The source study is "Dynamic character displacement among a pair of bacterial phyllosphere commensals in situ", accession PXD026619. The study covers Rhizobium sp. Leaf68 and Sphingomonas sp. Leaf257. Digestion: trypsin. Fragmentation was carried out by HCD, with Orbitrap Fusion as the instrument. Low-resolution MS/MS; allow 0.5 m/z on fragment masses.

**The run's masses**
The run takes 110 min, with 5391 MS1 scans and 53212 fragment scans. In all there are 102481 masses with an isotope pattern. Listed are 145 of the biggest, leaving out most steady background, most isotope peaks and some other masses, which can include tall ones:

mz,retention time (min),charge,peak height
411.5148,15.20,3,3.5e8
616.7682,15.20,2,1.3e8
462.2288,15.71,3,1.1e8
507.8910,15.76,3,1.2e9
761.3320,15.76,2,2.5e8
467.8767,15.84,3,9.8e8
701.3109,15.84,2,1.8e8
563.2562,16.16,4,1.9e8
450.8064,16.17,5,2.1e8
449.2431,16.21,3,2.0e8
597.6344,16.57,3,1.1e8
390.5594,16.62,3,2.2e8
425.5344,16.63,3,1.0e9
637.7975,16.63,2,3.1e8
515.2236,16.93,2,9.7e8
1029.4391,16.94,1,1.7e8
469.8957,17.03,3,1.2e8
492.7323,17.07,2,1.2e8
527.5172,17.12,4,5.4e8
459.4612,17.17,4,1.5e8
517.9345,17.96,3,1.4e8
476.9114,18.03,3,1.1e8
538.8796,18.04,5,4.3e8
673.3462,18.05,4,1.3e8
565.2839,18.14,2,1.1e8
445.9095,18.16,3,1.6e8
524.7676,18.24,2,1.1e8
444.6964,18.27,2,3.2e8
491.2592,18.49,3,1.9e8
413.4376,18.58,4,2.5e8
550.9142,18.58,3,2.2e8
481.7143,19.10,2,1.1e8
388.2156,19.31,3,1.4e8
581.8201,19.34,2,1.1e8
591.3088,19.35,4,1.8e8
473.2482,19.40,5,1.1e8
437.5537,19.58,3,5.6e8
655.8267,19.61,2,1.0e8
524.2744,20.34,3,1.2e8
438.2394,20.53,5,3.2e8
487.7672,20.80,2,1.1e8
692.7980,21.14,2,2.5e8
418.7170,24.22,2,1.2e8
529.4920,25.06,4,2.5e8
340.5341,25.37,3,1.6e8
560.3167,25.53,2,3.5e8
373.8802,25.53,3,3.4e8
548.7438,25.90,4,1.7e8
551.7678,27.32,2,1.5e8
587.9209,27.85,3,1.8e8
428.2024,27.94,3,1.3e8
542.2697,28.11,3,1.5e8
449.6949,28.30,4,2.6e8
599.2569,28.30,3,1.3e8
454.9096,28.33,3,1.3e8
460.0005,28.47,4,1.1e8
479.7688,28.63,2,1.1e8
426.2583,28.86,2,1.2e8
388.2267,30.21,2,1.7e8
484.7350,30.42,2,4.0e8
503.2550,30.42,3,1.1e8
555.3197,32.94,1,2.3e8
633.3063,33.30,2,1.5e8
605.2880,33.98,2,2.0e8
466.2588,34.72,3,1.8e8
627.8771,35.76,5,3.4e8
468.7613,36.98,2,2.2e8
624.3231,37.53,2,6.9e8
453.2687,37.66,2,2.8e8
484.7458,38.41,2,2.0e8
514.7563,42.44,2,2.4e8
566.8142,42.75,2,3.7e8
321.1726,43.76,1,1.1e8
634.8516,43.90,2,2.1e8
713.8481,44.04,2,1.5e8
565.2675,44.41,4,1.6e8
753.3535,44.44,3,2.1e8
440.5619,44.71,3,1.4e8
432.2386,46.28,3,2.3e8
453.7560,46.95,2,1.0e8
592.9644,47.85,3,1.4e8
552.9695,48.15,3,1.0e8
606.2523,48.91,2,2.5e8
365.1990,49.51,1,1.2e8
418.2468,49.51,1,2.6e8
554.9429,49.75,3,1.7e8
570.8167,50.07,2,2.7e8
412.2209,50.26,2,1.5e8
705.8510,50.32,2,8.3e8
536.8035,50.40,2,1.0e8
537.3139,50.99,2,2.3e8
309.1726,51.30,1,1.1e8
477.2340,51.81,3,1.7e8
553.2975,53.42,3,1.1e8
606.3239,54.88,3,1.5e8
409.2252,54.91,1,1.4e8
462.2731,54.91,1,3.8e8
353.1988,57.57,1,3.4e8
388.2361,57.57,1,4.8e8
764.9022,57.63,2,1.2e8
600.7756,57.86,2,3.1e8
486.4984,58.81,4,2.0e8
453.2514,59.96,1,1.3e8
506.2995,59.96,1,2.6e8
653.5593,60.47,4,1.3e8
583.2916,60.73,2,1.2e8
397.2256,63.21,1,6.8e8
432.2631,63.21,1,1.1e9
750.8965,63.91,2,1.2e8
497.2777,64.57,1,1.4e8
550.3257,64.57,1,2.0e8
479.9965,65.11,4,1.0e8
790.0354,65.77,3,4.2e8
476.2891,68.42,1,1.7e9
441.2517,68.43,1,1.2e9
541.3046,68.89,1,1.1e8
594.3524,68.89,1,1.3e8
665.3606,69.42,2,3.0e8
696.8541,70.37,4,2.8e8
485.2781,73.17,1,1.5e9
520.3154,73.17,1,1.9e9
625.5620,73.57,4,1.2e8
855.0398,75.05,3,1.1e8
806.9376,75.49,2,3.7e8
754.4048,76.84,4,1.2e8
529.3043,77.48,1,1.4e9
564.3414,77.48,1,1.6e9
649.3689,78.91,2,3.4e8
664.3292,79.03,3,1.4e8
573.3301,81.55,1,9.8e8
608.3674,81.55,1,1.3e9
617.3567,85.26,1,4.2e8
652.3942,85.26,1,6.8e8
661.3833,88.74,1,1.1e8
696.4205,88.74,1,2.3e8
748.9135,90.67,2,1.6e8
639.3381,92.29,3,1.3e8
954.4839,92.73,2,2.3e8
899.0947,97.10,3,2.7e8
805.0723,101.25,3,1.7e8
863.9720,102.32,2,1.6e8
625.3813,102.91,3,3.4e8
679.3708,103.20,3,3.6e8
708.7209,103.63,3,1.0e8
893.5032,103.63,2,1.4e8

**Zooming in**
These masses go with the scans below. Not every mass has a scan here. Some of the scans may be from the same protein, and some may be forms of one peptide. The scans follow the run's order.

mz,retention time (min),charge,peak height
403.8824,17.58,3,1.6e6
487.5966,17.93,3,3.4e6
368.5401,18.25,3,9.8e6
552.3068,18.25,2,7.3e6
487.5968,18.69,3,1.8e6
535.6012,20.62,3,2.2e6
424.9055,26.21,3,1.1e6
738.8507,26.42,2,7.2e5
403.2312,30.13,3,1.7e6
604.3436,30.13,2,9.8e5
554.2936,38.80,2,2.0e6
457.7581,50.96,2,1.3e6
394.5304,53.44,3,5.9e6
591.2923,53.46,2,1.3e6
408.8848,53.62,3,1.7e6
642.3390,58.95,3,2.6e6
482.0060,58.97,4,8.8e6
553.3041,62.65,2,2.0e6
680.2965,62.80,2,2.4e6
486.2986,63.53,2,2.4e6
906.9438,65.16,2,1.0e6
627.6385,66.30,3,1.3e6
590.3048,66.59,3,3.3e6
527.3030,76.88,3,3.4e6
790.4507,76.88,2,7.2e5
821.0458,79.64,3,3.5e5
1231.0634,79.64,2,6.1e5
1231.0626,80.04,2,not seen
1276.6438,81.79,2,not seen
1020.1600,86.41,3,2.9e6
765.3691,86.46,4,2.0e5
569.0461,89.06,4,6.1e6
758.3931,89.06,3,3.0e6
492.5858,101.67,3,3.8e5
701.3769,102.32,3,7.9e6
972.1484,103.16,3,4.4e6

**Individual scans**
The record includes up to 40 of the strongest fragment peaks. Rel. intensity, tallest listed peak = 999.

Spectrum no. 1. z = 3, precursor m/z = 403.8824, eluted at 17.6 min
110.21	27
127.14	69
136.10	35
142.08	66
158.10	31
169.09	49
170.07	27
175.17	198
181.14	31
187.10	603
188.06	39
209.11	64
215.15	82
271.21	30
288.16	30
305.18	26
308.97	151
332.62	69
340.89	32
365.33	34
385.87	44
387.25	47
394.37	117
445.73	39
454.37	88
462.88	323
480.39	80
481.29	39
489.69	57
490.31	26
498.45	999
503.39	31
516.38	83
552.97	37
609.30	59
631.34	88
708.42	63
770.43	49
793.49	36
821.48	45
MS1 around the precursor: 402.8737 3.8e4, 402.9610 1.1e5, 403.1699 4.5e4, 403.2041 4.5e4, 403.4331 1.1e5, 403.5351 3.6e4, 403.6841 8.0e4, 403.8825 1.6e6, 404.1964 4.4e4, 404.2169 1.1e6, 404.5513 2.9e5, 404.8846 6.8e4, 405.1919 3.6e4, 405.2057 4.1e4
Marked peaks: 175.17 (y1 +R); 288.16 (y2 +I); 387.25 (y3 +V); 516.38 (y4 +E); 631.34 (y5 +D); 394.37 (y6 2+ +R); 462.88 (y7 2+ +H); 308.97 (y7 3+); 498.45 (y8 2+ +A); 215.15 (b2 +DV); 158.10 (y1-NH3); 271.21 (y2-NH3); 770.43 (y6-NH3); 187.10 (a2); 110.21 (Imm-H)
Candidate sequences:
- DVAHRDEVIR (confidence 0.99)

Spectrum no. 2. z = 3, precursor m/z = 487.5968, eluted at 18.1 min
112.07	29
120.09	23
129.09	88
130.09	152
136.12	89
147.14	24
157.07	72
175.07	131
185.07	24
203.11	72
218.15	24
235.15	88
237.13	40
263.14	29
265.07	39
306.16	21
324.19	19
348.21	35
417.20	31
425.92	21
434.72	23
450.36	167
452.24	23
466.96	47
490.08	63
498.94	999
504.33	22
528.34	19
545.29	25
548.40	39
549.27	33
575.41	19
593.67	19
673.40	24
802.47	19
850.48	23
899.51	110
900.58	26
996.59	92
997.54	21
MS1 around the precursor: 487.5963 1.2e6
Marked peaks: 147.14 (y1 +K); 218.15 (y2 +A); 417.20 (y4 +AQ); 545.29 (y5 +Q); 673.40 (y6 +K); 802.47 (y7 +E); 899.51 (y8 +P); 450.36 (y8 2+); 996.59 (y9 +P); 498.94 (y9 2+); 548.40 (y10 2+ +V); 203.11 (b2 +TT); 129.09 (y1-H2O); 130.09 (y1-NH3); 185.07 (b2-H2O); 348.21 (b3-H2O); 175.07 (a2); 136.12 (Imm-Y); 900.58 (y8 M+1); 997.54 (y9 M+1)
Candidate sequences:
- TTYVPPEKQAQAK (confidence 0.99)

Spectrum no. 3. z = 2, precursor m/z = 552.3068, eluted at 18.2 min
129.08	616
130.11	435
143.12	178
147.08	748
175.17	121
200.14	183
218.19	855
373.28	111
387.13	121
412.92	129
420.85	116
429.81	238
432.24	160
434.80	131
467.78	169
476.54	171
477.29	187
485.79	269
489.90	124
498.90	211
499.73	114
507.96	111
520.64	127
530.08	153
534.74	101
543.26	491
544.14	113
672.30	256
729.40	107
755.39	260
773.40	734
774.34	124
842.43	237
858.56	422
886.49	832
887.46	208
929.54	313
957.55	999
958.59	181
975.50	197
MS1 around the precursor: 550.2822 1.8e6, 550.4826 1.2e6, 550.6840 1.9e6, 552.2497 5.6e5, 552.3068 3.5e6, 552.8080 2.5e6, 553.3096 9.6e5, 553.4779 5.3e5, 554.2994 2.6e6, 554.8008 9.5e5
Marked peaks: 147.08 (y1 +K); 218.19 (y2 +A); 432.24 (y4 +TI); 672.30 (b6); 773.40 (b7 +T); 886.49 (b8 +I); 957.55 (b9 +A); 129.08 (y1-H2O); 200.14 (y2-H2O); 755.39 (b7-H2O); 143.12 (a2); 774.34 (b7 M+1); 887.46 (b8 M+1); 958.59 (b9 M+1)
Candidate sequences:
- GLSREETIAK (confidence 0.95)

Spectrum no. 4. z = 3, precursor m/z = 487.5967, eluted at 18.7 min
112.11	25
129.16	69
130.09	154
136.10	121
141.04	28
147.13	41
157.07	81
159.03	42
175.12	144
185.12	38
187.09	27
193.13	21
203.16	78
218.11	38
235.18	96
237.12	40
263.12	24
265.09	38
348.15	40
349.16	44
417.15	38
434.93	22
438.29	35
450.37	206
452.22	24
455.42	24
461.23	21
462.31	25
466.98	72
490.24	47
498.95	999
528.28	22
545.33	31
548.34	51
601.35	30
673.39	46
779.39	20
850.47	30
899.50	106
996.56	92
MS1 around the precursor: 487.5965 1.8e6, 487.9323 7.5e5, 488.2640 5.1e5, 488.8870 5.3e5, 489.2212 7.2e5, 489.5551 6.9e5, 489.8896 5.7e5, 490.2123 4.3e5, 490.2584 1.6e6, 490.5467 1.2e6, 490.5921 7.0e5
Same precursor as scan 2. The peaks in common include scan 2's y4, y5, y6, y8, y8 2+, y9, y9 2+ and y10 2+.
Marked peaks: 147.13 (y1 +K); 218.11 (y2 +A); 417.15 (y4 +AQ); 545.33 (y5 +Q); 673.39 (y6 +K); 899.50 (y8 +PE); 450.37 (y8 2+); 996.56 (y9 +P); 498.95 (y9 2+); 548.34 (y10 2+ +V); 203.16 (b2 +TT); 129.16 (y1-H2O); 130.09 (y1-NH3); 528.28 (y5-NH3); 185.12 (b2-H2O); 348.15 (b3-H2O); 175.12 (a2); 136.10 (Imm-Y)
Candidate sequences:
- TTYVPPEKQAQAK (confidence 0.99)

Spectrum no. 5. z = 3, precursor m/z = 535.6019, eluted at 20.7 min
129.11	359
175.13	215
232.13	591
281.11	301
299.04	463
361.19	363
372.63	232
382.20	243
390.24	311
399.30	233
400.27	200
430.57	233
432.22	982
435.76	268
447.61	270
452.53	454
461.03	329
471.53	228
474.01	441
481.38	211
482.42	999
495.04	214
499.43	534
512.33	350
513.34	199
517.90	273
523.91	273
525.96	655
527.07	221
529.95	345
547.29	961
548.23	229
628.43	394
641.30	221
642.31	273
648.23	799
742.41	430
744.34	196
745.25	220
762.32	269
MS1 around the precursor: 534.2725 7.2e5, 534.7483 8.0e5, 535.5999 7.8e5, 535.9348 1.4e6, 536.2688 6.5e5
Marked peaks: 175.13 (y1 +R); 232.13 (y2 +G); 361.19 (y3 +E); 432.22 (y4 +A); 547.29 (y5 +D); 648.23 (y6 +T); 762.32 (y7 +N); 499.43 (b5); 628.43 (b6 +E); 742.41 (b7 +N); 744.34 (y7-H2O); 372.63 (y7-H2O 2+); 481.38 (b5-H2O); 548.23 (y5 M+1)
Candidate sequences:
- KGLTVENTNTDAEGR (confidence 0.99)

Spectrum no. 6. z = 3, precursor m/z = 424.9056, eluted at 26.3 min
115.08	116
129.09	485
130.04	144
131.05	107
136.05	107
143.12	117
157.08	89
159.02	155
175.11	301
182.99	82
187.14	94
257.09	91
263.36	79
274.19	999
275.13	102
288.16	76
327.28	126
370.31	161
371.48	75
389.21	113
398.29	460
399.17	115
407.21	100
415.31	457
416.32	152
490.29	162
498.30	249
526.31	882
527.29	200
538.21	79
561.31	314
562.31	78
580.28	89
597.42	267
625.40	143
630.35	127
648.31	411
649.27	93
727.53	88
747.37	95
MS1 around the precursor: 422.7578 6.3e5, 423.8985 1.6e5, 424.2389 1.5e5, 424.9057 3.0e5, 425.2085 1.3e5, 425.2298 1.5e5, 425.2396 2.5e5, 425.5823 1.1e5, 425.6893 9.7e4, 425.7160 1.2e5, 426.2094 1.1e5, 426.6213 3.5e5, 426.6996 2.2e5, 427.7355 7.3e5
Marked peaks: 175.11 (y1 +R); 274.19 (y2 +V); 389.21 (y3 +D); 490.29 (y4 +T); 561.31 (y5 +A); 648.31 (y6 +S); 747.37 (y7 +V); 327.28 (b3 +RLG); 398.29 (b4 +A); 526.31 (b5 +Q); 625.40 (b6 +V); 157.08 (y1-H2O); 630.35 (y6-H2O); 129.09 (a1); 370.31 (a4); 498.30 (a5); 399.17 (b4 M+1); 527.29 (b5 M+1); 562.31 (y5 M+1); 649.27 (y6 M+1)
Candidate sequences:
- RLGAQVSATDVR (confidence 0.99)

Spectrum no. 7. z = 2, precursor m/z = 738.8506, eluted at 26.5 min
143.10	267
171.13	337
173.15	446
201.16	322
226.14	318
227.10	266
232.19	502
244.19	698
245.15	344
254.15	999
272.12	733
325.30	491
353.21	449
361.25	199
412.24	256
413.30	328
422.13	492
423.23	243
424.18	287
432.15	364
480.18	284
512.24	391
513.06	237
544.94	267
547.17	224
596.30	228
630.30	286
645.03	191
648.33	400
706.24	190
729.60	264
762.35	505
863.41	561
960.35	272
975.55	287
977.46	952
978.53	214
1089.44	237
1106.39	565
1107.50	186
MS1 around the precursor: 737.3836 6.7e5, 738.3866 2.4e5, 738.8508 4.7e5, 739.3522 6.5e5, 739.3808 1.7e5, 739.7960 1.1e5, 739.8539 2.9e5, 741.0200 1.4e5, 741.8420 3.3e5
Compared with scan 5, the neutral mass is about 128.10 Da lighter. Shared peaks include that scan's y2, y3, y4, y5, y6 and y7.
Marked peaks: 232.19 (y2 +GR); 361.25 (y3 +E); 432.15 (y4 +A); 547.17 (y5 +D); 648.33 (y6 +T); 762.35 (y7 +N); 863.41 (y8 +T); 977.46 (y9 +N); 1106.39 (y10 +E); 171.13 (b2 +GL); 272.12 (b3 +T); 630.30 (y6-H2O); 960.35 (y9-NH3); 480.18 (y9-H2O 2+); 1089.44 (y10-NH3); 544.94 (y10-H2O 2+); 645.03 (y12-H2O 2+); 254.15 (b3-H2O); 353.21 (b4-H2O); 596.30 (b6-H2O); 143.10 (a2); 244.19 (a3); 978.53 (y9 M+1); 1107.50 (y10 M+1)
Candidate sequences:
- GLTVENTNTDAEGR (confidence 0.99)

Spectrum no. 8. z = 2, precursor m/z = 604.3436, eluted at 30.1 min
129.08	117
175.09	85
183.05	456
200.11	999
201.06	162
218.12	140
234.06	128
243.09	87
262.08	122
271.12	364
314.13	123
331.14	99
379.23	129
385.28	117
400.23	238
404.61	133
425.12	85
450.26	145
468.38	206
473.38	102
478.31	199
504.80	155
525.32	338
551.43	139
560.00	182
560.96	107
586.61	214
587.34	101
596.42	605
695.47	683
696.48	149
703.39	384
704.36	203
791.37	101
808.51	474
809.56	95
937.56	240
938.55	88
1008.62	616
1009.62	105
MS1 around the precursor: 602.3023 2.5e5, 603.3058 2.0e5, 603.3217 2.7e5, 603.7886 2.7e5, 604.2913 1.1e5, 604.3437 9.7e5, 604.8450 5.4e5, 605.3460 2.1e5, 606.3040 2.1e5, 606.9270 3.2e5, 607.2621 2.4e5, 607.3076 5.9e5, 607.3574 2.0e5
Marked peaks: 218.12 (y2 +AK); 331.14 (y3 +I); 468.38 (y4 +H); 525.32 (y5 +G); 596.42 (y6 +A); 695.47 (y7 +V); 808.51 (y8 +L); 937.56 (y9 +E); 1008.62 (y10 +A); 504.80 (y10 2+); 200.11 (b2 +AQ); 271.12 (b3 +A); 400.23 (b4 +E); 129.08 (y1-H2O); 314.13 (y3-NH3); 450.26 (y4-H2O); 560.00 (y11-H2O 2+); 183.05 (b2-NH3); 243.09 (a3); 696.48 (y7 M+1); 809.56 (y8 M+1); 938.55 (y9 M+1); 1009.62 (y10 M+1)
Candidate sequences:
- AQAELVAGHIAK (confidence 0.99)

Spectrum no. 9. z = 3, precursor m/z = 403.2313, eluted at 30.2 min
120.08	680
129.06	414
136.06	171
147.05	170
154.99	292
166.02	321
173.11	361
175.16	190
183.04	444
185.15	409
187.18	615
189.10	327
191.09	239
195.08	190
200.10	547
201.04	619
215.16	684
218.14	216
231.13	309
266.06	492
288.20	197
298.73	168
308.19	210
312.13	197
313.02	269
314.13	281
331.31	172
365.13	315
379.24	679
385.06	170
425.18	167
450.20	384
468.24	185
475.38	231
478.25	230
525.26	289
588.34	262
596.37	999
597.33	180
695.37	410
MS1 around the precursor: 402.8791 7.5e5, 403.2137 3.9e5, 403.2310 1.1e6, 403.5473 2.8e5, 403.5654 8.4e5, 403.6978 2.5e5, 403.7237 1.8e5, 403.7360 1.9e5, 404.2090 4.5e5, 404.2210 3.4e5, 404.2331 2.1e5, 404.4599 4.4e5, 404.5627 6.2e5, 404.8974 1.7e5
The same neutral mass as scan 8, at another charge and at about the same time. Recurring here: that scan's b2, y2, y3, y4, y5, y6 and y7.
Marked peaks: 147.05 (y1 +K); 218.14 (y2 +A); 331.31 (y3 +I); 468.24 (y4 +H); 525.26 (y5 +G); 596.37 (y6 +A); 298.73 (y6 2+); 695.37 (y7 +V); 200.10 (b2 +AQ); 129.06 (y1-H2O); 314.13 (y3-NH3); 450.20 (y4-H2O); 597.33 (y6 M+1)
Candidate sequences:
- AQAELVAGHIAK (confidence 0.99)

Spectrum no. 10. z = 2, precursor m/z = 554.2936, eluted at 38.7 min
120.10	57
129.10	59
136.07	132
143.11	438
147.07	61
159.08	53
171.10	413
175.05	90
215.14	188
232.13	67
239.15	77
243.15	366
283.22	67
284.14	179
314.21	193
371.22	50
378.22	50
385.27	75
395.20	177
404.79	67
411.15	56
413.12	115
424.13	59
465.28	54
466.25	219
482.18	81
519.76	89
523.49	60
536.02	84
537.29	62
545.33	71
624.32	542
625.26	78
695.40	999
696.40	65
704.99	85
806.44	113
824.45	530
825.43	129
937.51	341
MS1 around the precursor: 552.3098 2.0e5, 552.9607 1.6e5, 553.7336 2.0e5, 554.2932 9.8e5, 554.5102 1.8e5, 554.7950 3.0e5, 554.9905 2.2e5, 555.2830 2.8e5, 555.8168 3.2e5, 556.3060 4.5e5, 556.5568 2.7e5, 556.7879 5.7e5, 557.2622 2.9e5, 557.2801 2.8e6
Marked peaks: 175.05 (y1 +R); 232.13 (y2 +G); 466.25 (y4 +AY); 624.32 (y6 +AS); 695.40 (y7 +A); 824.45 (y8 +E); 937.51 (y9 +L); 171.10 (b2 +AV); 284.14 (b3 +L); 215.14 (y2-NH3); 378.22 (y3-NH3); 806.44 (y8-H2O); 537.29 (b6-H2O); 143.11 (a2); 385.27 (a4); 395.20 (y3 or b4-H2O); 413.12 (b4 or y8 2+); 545.33 (prec-H2O 2+); 136.07 (Imm-Y); 625.26 (y6 M+1); 825.43 (y8 M+1)
Candidate sequences:
- AVLEAASAYGR (confidence 0.99)

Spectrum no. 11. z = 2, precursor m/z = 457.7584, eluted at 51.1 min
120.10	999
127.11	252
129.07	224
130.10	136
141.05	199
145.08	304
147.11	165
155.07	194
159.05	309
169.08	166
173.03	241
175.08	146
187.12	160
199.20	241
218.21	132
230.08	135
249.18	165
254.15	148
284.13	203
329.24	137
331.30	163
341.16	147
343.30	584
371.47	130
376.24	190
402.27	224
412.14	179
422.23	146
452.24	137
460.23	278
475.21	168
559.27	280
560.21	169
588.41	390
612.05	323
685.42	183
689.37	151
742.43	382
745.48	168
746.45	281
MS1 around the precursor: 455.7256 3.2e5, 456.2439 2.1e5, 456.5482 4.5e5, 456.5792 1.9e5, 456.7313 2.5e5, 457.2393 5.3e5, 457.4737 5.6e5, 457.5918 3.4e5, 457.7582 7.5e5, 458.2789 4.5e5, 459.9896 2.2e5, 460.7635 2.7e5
Marked peaks: 147.11 (y1 +K); 218.21 (y2 +A); 331.30 (y3 +L); 402.27 (y4 +A); 588.41 (y5 +W); 685.42 (y6 +P); 343.30 (y6 2+); 742.43 (y7 +G); 422.23 (y8 2+ +T); 173.03 (b2 +AT); 230.08 (b3 +G); 129.07 (y1-H2O); 155.07 (b2-H2O); 145.08 (a2); 159.05 (Imm-W)
Candidate sequences:
- ATGPWALAK (confidence 0.99)

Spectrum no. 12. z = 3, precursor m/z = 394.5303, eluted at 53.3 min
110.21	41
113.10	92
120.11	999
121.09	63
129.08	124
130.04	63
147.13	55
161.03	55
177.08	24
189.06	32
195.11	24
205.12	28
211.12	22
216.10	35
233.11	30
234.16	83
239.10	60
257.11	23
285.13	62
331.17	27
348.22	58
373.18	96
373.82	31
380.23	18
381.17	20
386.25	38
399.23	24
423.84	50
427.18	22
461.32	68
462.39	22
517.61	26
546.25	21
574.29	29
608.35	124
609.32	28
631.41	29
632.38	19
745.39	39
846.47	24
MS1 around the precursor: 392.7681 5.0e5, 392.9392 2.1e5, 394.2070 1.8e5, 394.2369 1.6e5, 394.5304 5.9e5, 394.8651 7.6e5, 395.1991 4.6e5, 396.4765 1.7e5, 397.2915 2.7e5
Marked peaks: 147.13 (y1 +K); 234.16 (y2 +S); 348.22 (y3 +N); 461.32 (y4 +L); 608.35 (y5 +F); 745.39 (y6 +H); 373.18 (y6 2+); 846.47 (y7 +T); 423.84 (y7 2+); 205.12 (b2 +FG); 574.29 (b5 +MTH); 129.08 (y1-H2O); 216.10 (y2-H2O); 331.17 (y3-NH3); 177.08 (a2); 110.21 (Imm-H); 120.11 (Imm-F); 462.39 (y4 M+1); 609.32 (y5 M+1)
Candidate sequences:
- FGMTHFLNSK (confidence 0.99)

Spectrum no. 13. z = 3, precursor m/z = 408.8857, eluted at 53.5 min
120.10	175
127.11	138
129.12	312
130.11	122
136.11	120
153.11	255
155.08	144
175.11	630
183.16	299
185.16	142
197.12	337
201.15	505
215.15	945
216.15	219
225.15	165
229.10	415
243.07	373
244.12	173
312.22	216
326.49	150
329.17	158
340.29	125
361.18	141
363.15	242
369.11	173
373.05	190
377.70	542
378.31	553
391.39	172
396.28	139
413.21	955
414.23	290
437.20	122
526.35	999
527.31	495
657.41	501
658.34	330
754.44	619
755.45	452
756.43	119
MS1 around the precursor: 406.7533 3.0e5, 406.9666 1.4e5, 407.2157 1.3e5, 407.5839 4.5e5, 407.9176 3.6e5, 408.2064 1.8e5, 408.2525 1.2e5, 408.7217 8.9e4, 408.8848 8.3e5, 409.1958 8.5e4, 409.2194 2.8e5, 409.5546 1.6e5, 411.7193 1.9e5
Marked peaks: 175.11 (y1 +R); 312.22 (y2 +H); 413.21 (y3 +T); 526.35 (y4 +I); 657.41 (y5 +M); 329.17 (y5 2+); 754.44 (y6 +P); 377.70 (y6 2+); 243.07 (b2 +IE); 396.28 (y3-NH3); 225.15 (b2-H2O); 215.15 (a2); 414.23 (y3 M+1)
Candidate sequences:
- IEIDPMITHR (confidence 0.99)

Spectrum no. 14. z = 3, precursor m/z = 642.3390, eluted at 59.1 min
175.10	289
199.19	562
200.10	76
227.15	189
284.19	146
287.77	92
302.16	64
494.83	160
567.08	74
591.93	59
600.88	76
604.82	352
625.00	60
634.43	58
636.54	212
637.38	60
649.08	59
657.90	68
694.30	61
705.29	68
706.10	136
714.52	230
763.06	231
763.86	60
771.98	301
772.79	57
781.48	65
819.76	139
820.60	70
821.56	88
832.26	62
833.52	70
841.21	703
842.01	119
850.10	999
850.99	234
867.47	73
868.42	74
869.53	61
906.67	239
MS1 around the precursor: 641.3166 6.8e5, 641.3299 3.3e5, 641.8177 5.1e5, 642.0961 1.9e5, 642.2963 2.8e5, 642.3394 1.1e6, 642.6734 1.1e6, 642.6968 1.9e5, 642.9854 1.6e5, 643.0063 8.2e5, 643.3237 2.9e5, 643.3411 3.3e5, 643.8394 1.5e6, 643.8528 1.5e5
Marked peaks: 175.10 (y1 +R); 287.77 (y4 2+ +WGR); 832.26 (y6 +EE); 494.83 (y7 2+ +R); 600.88 (y9 2+ +PD); 657.90 (y10 2+ +N); 714.52 (y11 2+ +I); 771.98 (y12 2+ +D); 821.56 (y13 2+ +V); 850.10 (y14 2+ +G); 567.08 (y14 3+); 906.67 (y15 2+ +I); 604.82 (y15 3+); 227.15 (b2 +II); 284.19 (b3 +G); 591.93 (y9-H2O 2+); 763.06 (y12-H2O 2+); 199.19 (a2); 636.54 (prec-H2O 3+)
Candidate sequences:
- IIGVDINPDREEWGRR (confidence 0.99)

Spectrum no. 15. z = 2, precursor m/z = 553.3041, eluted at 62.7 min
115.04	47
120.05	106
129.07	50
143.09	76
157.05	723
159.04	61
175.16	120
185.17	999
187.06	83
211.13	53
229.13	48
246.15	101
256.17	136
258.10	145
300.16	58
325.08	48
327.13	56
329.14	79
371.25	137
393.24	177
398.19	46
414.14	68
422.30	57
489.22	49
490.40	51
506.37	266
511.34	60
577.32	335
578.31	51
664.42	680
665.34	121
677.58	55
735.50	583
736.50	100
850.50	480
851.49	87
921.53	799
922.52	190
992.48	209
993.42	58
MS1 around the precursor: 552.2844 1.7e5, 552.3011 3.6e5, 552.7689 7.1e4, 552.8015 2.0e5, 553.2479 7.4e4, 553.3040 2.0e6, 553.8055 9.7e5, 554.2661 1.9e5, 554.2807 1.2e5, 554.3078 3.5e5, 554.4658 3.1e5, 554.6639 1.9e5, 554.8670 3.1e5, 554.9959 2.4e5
Marked peaks: 175.16 (y1 +R); 246.15 (y2 +A); 393.24 (y3 +F); 506.37 (y4 +L); 577.32 (y5 +A); 664.42 (y6 +S); 735.50 (y7 +A); 850.50 (y8 +D); 921.53 (y9 +A); 992.48 (y10 +A); 185.17 (b2 +LA); 256.17 (b3 +A); 371.25 (b4 +D); 229.13 (y2-NH3); 489.22 (y4-NH3); 511.34 (b6-H2O); 157.05 (a2 or y1-H2O); 120.05 (Imm-F); 578.31 (y5 M+1); 665.34 (y6 M+1); 736.50 (y7 M+1); 851.49 (y8 M+1); 922.52 (y9 M+1); 993.42 (y10 M+1)
Candidate sequences:
- LAADASALFAR (confidence 0.99)

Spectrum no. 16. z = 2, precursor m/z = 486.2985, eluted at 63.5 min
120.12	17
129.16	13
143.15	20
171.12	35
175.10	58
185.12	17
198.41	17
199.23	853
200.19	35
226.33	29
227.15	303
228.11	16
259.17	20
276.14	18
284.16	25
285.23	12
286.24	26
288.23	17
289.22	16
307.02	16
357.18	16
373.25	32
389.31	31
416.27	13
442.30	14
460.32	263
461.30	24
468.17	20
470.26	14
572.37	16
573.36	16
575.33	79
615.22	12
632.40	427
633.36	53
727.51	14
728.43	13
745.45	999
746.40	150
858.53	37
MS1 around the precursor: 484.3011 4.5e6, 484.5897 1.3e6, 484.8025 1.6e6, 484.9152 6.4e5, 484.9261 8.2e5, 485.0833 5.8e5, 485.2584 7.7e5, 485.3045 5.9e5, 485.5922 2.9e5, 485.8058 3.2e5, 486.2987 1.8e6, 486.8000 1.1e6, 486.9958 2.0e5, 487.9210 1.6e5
Marked peaks: 175.10 (y1 +R); 276.14 (y2 +T); 389.31 (y3 +L); 460.32 (y4 +A); 575.33 (y5 +D); 632.40 (y6 +G); 745.45 (y7 +L); 373.25 (y7 2+); 858.53 (y8 +I); 227.15 (b2 +LI); 259.17 (y2-NH3); 199.23 (a2); 461.30 (y4 M+1); 633.36 (y6 M+1); 746.40 (y7 M+1)
Candidate sequences:
- LILGDALTR (confidence 0.99)

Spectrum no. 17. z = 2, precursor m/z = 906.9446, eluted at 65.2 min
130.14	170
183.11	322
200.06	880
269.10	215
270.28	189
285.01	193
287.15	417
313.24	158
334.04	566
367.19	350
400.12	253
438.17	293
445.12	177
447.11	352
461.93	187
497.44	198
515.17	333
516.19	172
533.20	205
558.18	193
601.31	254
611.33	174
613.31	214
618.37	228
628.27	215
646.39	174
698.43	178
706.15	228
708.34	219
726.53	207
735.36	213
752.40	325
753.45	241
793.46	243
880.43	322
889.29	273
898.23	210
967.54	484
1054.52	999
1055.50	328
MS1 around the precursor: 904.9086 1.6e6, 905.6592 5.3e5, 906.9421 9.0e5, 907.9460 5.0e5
Marked peaks: 367.19 (y3 +GYK); 438.17 (y4 +A); 752.40 (y7 +SNL); 880.43 (y8 +Q); 967.54 (y9 +S); 1054.52 (y10 +S); 698.43 (y13 2+ +DIL); 200.06 (b2 +AQ); 287.15 (b3 +S); 533.20 (b5 +MD); 646.39 (b6 +I); 130.14 (y1-NH3); 735.36 (y7-NH3); 183.11 (b2-NH3); 269.10 (b3-H2O); 400.12 (b4-H2O); 515.17 (b5-H2O); 628.27 (b6-H2O); 618.37 (a6); 898.23 (prec-H2O 2+); 1055.50 (y10 M+1)
Candidate sequences:
- AQSMDILSSQSNLAGYK (confidence 0.99)

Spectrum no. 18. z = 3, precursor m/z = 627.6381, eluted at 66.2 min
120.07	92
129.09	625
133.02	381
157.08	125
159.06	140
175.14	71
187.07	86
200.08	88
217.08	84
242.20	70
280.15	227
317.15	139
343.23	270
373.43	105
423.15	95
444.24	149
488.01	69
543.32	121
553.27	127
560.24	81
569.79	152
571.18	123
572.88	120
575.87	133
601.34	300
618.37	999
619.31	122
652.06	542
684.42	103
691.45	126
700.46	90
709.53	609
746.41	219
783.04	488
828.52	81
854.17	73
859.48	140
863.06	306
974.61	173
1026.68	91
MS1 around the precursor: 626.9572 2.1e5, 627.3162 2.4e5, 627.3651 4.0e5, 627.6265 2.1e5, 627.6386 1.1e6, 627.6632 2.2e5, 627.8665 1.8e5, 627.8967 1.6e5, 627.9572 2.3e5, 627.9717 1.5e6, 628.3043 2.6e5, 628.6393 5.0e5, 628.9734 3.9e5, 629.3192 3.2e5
Marked peaks: 175.14 (y1 +R); 618.37 (y6); 746.41 (y7 +K); 859.48 (y8 +I); 974.61 (y9 +D); 488.01 (y9 2+); 572.88 (y11 2+ +GL); 601.34 (y12 2+ +G); 652.06 (y13 2+ +T); 709.53 (y14 2+ +D); 783.04 (y15 2+ +F); 863.06 (y16 2+ +C(cam)); 575.87 (y16 3+); 157.08 (b2 +GV); 317.15 (b3 +C(cam)); 159.06 (b3 2+); 700.46 (y14-H2O 2+); 129.09 (a2); 120.07 (Imm-F); 619.31 (y6 M+1)
Candidate sequences:
- GVC(cam)FDTGGLDIKPSAGMR (confidence 0.99)

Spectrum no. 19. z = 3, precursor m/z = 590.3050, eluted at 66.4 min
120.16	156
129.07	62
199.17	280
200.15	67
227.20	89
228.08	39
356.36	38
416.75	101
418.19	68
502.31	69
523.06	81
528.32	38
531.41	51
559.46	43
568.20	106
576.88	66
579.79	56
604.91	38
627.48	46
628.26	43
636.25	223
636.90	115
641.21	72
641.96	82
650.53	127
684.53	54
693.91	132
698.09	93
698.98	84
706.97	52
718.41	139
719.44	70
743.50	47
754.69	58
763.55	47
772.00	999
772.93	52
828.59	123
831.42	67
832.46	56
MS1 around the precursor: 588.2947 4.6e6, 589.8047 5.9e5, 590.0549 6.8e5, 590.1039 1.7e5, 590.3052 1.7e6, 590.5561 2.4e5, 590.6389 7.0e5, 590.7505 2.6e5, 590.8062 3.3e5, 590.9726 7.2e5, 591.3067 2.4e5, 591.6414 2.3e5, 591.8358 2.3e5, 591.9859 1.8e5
Against scan 14, the neutral mass is about 156.10 Da lighter. Recurring here: that scan's b2. Shifted by that mass, divided by the ion's charge: scan 14's y7 2+ to 416.75 (y6 2+ here), y9 2+ to 523.06 (y8 2+ here), y10 2+ to 579.79 (y9 2+ here), y11 2+ to 636.25 (y10 2+ here), y12 2+ to 693.91 (y11 2+ here).
Marked peaks: 418.19 (y3 +WGR); 416.75 (y6 2+ +REE); 523.06 (y8 2+ +PD); 579.79 (y9 2+ +N); 636.25 (y10 2+ +I); 693.91 (y11 2+ +D); 743.50 (y12 2+ +V); 772.00 (y13 2+ +G); 828.59 (y14 2+ +I); 227.20 (b2 +II); 199.17 (a2)
Candidate sequences:
- IIGVDINPDREEWGR (confidence 0.99)

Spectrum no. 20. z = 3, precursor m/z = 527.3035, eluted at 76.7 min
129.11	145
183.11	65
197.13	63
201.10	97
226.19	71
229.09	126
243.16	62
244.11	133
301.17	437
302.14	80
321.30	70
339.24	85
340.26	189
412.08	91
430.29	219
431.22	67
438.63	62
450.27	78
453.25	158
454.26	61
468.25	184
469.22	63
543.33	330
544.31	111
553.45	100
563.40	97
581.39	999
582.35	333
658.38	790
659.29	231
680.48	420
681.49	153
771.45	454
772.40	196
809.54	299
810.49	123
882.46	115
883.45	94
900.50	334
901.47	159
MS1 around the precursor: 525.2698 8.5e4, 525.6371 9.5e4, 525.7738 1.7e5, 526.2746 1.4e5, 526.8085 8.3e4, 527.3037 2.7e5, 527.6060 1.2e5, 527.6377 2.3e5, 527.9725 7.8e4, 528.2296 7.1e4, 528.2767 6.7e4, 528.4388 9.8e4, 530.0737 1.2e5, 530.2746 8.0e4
Marked peaks: 244.11 (y2 +PK); 301.17 (y3 +G); 430.29 (y4 +E); 543.33 (y5 +L); 658.38 (y6 +D); 771.45 (y7 +L); 900.50 (y8 +E); 339.24 (b3 +KPL); 468.25 (b4 +E); 581.39 (b5 +I); 680.48 (b6 +V); 809.54 (b7 +E); 129.11 (y1-H2O); 882.46 (y8-H2O); 321.30 (b3-H2O); 450.27 (b4-H2O); 563.40 (b5-H2O); 453.25 (b8-NH3 2+ or b8-H2O 2+); 431.22 (y4 M+1); 469.22 (b4 M+1); 544.31 (y5 M+1); 582.35 (b5 M+1); 659.29 (y6 M+1); 681.49 (b6 M+1); 772.40 (y7 M+1); 810.49 (b7 M+1); 901.47 (y8 M+1)
Candidate sequences:
- KPLEIVELDLEGPK (confidence 0.99)

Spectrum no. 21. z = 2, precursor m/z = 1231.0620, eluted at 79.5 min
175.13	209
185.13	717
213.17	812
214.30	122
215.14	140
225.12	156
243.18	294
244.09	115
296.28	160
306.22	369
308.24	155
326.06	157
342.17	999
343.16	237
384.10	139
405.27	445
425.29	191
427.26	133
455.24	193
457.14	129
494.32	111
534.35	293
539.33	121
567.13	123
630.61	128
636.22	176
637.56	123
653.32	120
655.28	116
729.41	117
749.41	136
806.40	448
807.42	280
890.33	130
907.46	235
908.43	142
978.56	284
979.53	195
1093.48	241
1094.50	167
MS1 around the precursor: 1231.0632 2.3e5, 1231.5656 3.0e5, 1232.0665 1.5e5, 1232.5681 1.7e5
Marked peaks: 175.13 (y1 +R); 306.22 (y2 +M); 405.27 (y3 +V); 534.35 (y4 +E); 749.41 (y6 +NT); 806.40 (y7 +G); 907.46 (y8 +T); 978.56 (y9 +A); 1093.48 (y10 +D); 213.17 (b2 +VL); 342.17 (b3 +E); 455.24 (b4 +L); 890.33 (y8-NH3); 653.32 (b6-H2O); 185.13 (a2); 427.26 (a4); 807.42 (y7 M+1); 908.43 (y8 M+1); 979.53 (y9 M+1); 1094.50 (y10 M+1)
Candidate sequences:
- VLELTDGGADYSFDATGNTEVMR (confidence 0.99)

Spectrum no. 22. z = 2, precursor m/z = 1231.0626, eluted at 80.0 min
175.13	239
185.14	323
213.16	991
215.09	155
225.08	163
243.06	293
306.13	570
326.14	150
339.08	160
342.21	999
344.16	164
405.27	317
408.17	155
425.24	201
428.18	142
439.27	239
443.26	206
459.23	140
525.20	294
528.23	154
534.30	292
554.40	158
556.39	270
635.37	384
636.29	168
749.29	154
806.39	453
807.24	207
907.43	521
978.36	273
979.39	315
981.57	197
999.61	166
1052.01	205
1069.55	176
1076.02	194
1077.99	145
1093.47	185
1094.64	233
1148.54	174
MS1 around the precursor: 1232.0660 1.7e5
The same precursor as scan 21 and at about the same time. Shared peaks include scan 21's y2, y3, y4, y6, y7, y8, y9 and y10.
Marked peaks: 175.13 (y1 +R); 306.13 (y2 +M); 405.27 (y3 +V); 534.30 (y4 +E); 635.37 (y5 +T); 749.29 (y6 +N); 806.39 (y7 +G); 907.43 (y8 +T); 978.36 (y9 +A); 1093.47 (y10 +D); 213.16 (b2 +VL); 342.21 (b3 +E); 556.39 (b5 +LT); 185.14 (a2); 636.29 (y5 M+1); 807.24 (y7 M+1)
Candidate sequences:
- VLELTDGGADYSFDATGNTEVMR (confidence 0.98)

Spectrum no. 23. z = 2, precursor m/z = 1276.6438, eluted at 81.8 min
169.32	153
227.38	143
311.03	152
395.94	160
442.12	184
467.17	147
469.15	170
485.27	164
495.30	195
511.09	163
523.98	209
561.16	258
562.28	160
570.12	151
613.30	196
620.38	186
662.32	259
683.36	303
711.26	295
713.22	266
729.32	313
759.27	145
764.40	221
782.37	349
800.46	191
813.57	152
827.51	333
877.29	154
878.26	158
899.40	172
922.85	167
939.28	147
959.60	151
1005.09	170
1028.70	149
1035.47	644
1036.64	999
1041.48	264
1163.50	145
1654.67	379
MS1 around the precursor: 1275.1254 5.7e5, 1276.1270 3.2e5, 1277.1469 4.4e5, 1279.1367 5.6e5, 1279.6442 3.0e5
Marked peaks: 561.16 (y4); 662.32 (y5 +T); 1035.47 (y8 +PLY); 827.51 (y14 2+); 877.29 (y15 2+ +V); 800.46 (b9); 899.40 (b10 +V); 495.30 (b6-H2O); 683.36 (b8-H2O); 782.37 (b9-H2O); 485.27 (a6)
Candidate sequences:
- EVGAGVTSVVPGDHVIPLYTPEC(cam)R (confidence 0.60)

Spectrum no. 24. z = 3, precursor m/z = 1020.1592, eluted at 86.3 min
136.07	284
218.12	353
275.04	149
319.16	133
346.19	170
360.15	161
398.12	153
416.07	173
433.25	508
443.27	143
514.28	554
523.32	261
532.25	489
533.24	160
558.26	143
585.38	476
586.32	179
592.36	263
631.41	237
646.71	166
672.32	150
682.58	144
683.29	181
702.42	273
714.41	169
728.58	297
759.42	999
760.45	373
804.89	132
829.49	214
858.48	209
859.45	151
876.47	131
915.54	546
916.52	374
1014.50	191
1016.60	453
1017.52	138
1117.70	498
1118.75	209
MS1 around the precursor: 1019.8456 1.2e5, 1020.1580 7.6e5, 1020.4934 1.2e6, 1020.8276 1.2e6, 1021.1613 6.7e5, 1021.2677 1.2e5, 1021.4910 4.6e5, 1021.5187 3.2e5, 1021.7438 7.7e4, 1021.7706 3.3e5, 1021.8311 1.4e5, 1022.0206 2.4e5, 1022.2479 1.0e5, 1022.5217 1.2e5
Marked peaks: 218.12 (y2 +AK); 319.16 (y3 +T); 433.25 (y4 +N); 532.25 (y5 +V); 631.41 (y6 +V); 702.42 (y7 +A); 759.42 (y8 +G); 858.48 (y9 +V); 915.54 (y10 +G); 1016.60 (y11 +T); 1117.70 (y12 +T); 514.28 (b4); 585.38 (b5 +A); 829.49 (b7 +PF); 523.32 (b9 2+ +DT); 646.71 (b11 2+ +SC(cam)); 728.58 (b12 2+ +Y); 1014.50 (prec-H2O 3+); 136.07 (Imm-Y); 533.24 (y5 M+1); 586.32 (b5 M+1); 760.45 (y8 M+1); 916.52 (y10 M+1); 1118.75 (y12 M+1)
Candidate sequences:
- IREDAPFDTSC(cam)YIGC(cam)GVTTGVGAVVNTAK (confidence 0.99)

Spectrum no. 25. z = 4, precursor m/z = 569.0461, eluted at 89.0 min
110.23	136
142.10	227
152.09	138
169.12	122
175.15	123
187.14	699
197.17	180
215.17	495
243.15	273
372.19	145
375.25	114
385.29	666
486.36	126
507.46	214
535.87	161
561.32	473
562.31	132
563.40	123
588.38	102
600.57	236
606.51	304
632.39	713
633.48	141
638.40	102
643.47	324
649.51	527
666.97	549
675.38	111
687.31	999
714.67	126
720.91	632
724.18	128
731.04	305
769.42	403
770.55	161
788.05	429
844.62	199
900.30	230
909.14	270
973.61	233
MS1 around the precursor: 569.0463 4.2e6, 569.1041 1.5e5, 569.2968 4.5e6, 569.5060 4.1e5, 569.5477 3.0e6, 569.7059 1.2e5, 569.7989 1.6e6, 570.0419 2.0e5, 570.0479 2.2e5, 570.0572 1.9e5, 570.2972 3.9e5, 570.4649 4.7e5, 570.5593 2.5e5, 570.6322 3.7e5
Marked peaks: 175.15 (y1 +R); 375.25 (y3 +SI); 561.32 (y5 +GE); 632.39 (y6 +A); 769.42 (y7 +H); 385.29 (y7 2+); 507.46 (y9 2+ +LM); 638.40 (y11 2+ +FD); 666.97 (y12 2+ +G); 731.04 (y13 2+ +K); 788.05 (y14 2+ +N); 844.62 (y15 2+ +I); 909.14 (y16 2+ +E); 606.51 (y16 3+); 973.61 (y17 2+ +E); 649.51 (y17 3+); 720.91 (y19 3+ +TL); 215.17 (b2 +LT); 486.36 (y4-H2O); 197.17 (b2-H2O); 187.14 (a2); 687.31 (b12 2+ or y18 3+); 110.23 (Imm-H); 562.31 (y5 M+1); 633.48 (y6 M+1); 770.55 (y7 M+1)
Candidate sequences:
- LTLEEINKGFDLMHAGESIR (confidence 0.99)

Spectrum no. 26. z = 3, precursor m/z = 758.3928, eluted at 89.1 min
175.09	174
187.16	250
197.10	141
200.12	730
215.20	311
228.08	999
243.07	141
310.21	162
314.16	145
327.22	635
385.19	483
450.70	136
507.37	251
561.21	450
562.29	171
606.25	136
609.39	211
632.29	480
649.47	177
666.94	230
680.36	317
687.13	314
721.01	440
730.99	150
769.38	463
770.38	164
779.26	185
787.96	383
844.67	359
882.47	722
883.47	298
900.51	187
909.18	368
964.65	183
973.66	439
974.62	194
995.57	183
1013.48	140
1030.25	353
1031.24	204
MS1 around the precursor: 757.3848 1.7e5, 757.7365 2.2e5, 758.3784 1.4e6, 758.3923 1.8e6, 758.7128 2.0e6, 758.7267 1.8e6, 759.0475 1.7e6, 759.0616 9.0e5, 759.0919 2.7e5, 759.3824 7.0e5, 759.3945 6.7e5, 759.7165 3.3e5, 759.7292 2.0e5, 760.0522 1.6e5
The same neutral mass as scan 25, at another charge and at about the same time. Recurring here: scan 25's y12 2+, y13 2+, y14 2+, y15 2+, y16 2+, y17 2+, y17 3+ and y19 3+.
Marked peaks: 175.09 (y1 +R); 561.21 (y5); 632.29 (y6 +A); 769.38 (y7 +H); 385.19 (y7 2+); 900.51 (y8 +M); 450.70 (y8 2+); 1013.48 (y9 +L); 507.37 (y9 2+); 666.94 (y12 2+ +GFD); 730.99 (y13 2+ +K); 787.96 (y14 2+ +N); 844.67 (y15 2+ +I); 909.18 (y16 2+ +E); 973.66 (y17 2+ +E); 649.47 (y17 3+); 1030.25 (y18 2+ +L); 721.01 (y19 3+ +T); 215.20 (b2 +LT); 995.57 (y9-H2O); 964.65 (y17-H2O 2+); 197.10 (b2-H2O); 310.21 (b3-H2O); 187.16 (a2); 687.13 (y18 3+ or b12 2+); 562.29 (y5 M+1); 770.38 (y7 M+1)
Candidate sequences:
- LTLEEINKGFDLMHAGESIR (confidence 0.99)

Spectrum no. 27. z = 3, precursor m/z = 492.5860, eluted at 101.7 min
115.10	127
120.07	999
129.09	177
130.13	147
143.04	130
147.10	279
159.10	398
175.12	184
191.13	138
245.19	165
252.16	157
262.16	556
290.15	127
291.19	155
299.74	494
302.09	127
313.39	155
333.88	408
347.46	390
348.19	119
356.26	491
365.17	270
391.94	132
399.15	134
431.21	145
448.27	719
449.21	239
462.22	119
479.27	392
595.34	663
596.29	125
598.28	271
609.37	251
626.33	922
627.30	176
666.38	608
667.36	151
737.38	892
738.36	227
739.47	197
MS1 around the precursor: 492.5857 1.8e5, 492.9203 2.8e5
Marked peaks: 147.10 (y1 +K); 262.16 (y2 +D); 448.27 (y3 +W); 595.34 (y4 +F); 666.38 (y5 +A); 333.88 (y5 2+); 737.38 (y6 +A); 365.17 (b3 +NLH); 479.27 (b4 +N); 626.33 (b5 +F); 129.09 (y1-H2O); 431.21 (y3-NH3); 348.19 (b3-NH3); 462.22 (b4-NH3); 609.37 (b5-NH3); 120.07 (Imm-F); 159.10 (Imm-W); 449.21 (y3 M+1); 596.29 (y4 M+1); 627.30 (b5 M+1); 667.36 (y5 M+1); 738.36 (y6 M+1)
Candidate sequences:
- NLHNFLAAFWDK (confidence 0.99)

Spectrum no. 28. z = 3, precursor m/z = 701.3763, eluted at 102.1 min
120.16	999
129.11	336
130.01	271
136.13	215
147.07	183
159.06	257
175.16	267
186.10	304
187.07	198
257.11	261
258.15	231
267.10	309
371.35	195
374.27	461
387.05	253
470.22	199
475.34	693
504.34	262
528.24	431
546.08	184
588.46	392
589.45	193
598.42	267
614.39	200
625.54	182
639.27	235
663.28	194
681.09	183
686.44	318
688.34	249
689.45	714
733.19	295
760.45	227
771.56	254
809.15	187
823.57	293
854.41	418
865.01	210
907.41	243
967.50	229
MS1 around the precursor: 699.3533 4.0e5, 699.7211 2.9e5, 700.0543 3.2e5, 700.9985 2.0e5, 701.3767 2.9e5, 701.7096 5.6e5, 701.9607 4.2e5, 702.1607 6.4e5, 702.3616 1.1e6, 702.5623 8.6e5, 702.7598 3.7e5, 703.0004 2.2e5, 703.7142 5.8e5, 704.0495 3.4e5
Marked peaks: 175.16 (y1 +R); 374.27 (y4 +GAA); 475.34 (y5 +T); 588.46 (y6 +L); 689.45 (y7 +T); 760.45 (y8 +A); 907.41 (y9 +F); 129.11 (b2 +AG); 387.05 (b4 +EE); 371.35 (b7 2+ +KPE); 854.41 (b8 +L); 967.50 (b9 +I); 598.42 (b11 2+ +LD); 865.01 (b16 2+); 120.16 (Imm-F); 589.45 (y6 M+1)
Candidate sequences:
- AGEEKPELILDFATLTGAAR (confidence 0.99)

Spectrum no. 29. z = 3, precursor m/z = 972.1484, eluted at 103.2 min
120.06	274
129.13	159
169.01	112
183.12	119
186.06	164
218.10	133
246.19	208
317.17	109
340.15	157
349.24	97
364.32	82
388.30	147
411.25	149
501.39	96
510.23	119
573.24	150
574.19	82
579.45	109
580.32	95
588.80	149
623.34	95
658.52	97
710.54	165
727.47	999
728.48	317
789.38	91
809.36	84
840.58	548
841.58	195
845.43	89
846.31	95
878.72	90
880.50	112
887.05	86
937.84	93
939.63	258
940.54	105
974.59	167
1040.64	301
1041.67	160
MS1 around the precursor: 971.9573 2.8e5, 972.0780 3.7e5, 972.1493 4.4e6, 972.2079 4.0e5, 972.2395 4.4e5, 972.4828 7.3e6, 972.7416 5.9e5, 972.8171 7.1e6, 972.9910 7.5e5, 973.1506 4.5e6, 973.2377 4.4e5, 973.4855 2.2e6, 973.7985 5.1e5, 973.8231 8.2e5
Marked peaks: 218.10 (y2 +AK); 317.17 (y3 +V); 388.30 (y4 +A); 501.39 (y5 +I); 727.47 (y7 +PE); 364.32 (y7 2+); 840.58 (y8 +L); 939.63 (y9 +V); 1040.64 (y10 +T); 186.06 (b2 +GQ); 974.59 (b8); 937.84 (b16 2+); 129.13 (y1-H2O); 710.54 (y7-NH3); 169.01 (b2-NH3); 120.06 (Imm-F); 728.48 (y7 M+1); 841.58 (y8 M+1); 940.54 (y9 M+1); 1041.67 (y10 M+1)
Candidate sequences:
- GQPIFHYMGC(cam)STFSNFTVLPEIAVAK (confidence 0.90)

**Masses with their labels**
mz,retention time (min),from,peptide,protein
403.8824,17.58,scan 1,DVAHRDEVIR,Leucyl aminopeptidase family protein (A0ABU5LNT5)
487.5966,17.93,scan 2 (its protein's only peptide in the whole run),TTYVPPEKQAQAK,DUF883 domain-containing protein (A0ABU5LNV4) (rests on one peptide)
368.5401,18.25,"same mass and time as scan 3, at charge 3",GLSREETIAK,S-(hydroxymethyl)glutathione dehydrogenase (A0A147IJQ6)
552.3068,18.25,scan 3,GLSREETIAK,S-(hydroxymethyl)glutathione dehydrogenase (A0A147IJQ6)
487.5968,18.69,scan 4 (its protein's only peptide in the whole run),TTYVPPEKQAQAK,DUF883 domain-containing protein (A0ABU5LNV4) (rests on one peptide)
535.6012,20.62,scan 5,KGLTVENTNTDAEGR,Leucyl aminopeptidase family protein (A0ABU5LNT5)
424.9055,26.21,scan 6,RLGAQVSATDVR,proton-translocating NAD(P)(+) transhydrogenase (A0ABU5LMN6)
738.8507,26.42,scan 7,GLTVENTNTDAEGR,Leucyl aminopeptidase family protein (A0ABU5LNT5)
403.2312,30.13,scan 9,AQAELVAGHIAK,proton-translocating NAD(P)(+) transhydrogenase (A0ABU5LMN6)
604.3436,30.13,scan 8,AQAELVAGHIAK,proton-translocating NAD(P)(+) transhydrogenase (A0ABU5LMN6)
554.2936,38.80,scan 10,AVLEAASAYGR,proton-translocating NAD(P)(+) transhydrogenase (A0ABU5LMN6)
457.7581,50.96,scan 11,ATGPWALAK,Leucyl aminopeptidase family protein (A0ABU5LNT5)
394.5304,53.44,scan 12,FGMTHFLNSK,S-(hydroxymethyl)glutathione dehydrogenase (A0A147IJQ6)
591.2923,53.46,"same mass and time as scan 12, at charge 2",FGMTHFLNSK,S-(hydroxymethyl)glutathione dehydrogenase (A0A147IJQ6)
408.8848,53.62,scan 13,IEIDPMITHR,S-(hydroxymethyl)glutathione dehydrogenase (A0A147IJQ6)
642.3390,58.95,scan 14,IIGVDINPDREEWGRR,S-(hydroxymethyl)glutathione dehydrogenase (A0A147IJQ6)
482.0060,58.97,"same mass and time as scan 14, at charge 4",IIGVDINPDREEWGRR,S-(hydroxymethyl)glutathione dehydrogenase (A0A147IJQ6)
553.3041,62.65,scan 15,LAADASALFAR,proton-translocating NAD(P)(+) transhydrogenase (A0ABU5LMN6)
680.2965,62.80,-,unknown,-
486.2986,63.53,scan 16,LILGDALTR,Leucyl aminopeptidase family protein (A0ABU5LNT5)
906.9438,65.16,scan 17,AQSMDILSSQSNLAGYK,proton-translocating NAD(P)(+) transhydrogenase (A0ABU5LMN6)
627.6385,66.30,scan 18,GVC(cam)FDTGGLDIKPSAGMR,Leucyl aminopeptidase family protein (A0ABU5LNT5)
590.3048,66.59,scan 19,IIGVDINPDREEWGR,S-(hydroxymethyl)glutathione dehydrogenase (A0A147IJQ6)
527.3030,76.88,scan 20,KPLEIVELDLEGPK,S-(hydroxymethyl)glutathione dehydrogenase (A0A147IJQ6)
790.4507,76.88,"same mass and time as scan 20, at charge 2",KPLEIVELDLEGPK,S-(hydroxymethyl)glutathione dehydrogenase (A0A147IJQ6)
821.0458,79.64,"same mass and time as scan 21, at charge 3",VLELTDGGADYSFDATGNTEVMR,a variant or close relative of S-(hydroxymethyl)glutathione dehydrogenase (A0A147IJQ6)
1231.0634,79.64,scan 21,VLELTDGGADYSFDATGNTEVMR,a variant or close relative of S-(hydroxymethyl)glutathione dehydrogenase (A0A147IJQ6)
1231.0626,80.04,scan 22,VLELTDGGADYSFDATGNTEVMR,a variant or close relative of S-(hydroxymethyl)glutathione dehydrogenase (A0A147IJQ6)
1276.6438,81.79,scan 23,EVGAGVTSVVPGDHVIPLYTPEC(cam)R (uncertain),"S-(hydroxymethyl)glutathione dehydrogenase (A0A147IJQ6), if the peptide is right"
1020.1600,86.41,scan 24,IREDAPFDTSC(cam)YIGC(cam)GVTTGVGAVVNTAK,S-(hydroxymethyl)glutathione dehydrogenase (A0A147IJQ6)
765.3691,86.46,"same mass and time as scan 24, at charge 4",IREDAPFDTSC(cam)YIGC(cam)GVTTGVGAVVNTAK,S-(hydroxymethyl)glutathione dehydrogenase (A0A147IJQ6)
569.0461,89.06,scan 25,LTLEEINKGFDLMHAGESIR,S-(hydroxymethyl)glutathione dehydrogenase (A0A147IJQ6)
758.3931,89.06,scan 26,LTLEEINKGFDLMHAGESIR,S-(hydroxymethyl)glutathione dehydrogenase (A0A147IJQ6)
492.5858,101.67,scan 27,NLHNFLAAFWDK,proton-translocating NAD(P)(+) transhydrogenase (A0ABU5LMN6)
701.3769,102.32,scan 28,AGEEKPELILDFATLTGAAR,Leucyl aminopeptidase family protein (A0ABU5LNT5)
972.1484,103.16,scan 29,GQPIFHYMGC(cam)STFSNFTVLPEIAVAK,S-(hydroxymethyl)glutathione dehydrogenase (A0A147IJQ6)

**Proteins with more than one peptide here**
- Scans 1, 5, 7, 11, 16, 18 and 28: 7 peptides of Leucyl aminopeptidase family protein (N4G62_06045, A0ABU5LNT5, Sphingomonas sanguinis). These scans cover residues 72-80, 129-138, 226-243 and 297-340 of its 459 residues.
- Scans 3, 12, 13, 14, 19, 20, 21, 22, 24, 25, 26 and 29: 10 peptides of S-(hydroxymethyl)glutathione dehydrogenase (SB4_17855, A0A147IJQ6, Sphingomonas sanguinis) or of its close relatives. Scan 23 may belong here too.
- Scans 6, 8, 9, 10, 15, 17 and 27: 6 peptides of proton-translocating NAD(P)(+) transhydrogenase (N4G62_04015, A0ABU5LMN6, Sphingomonas sanguinis). These scans cover residues 125-152, 187-198, 240-251 and 321-343 of its 373 residues.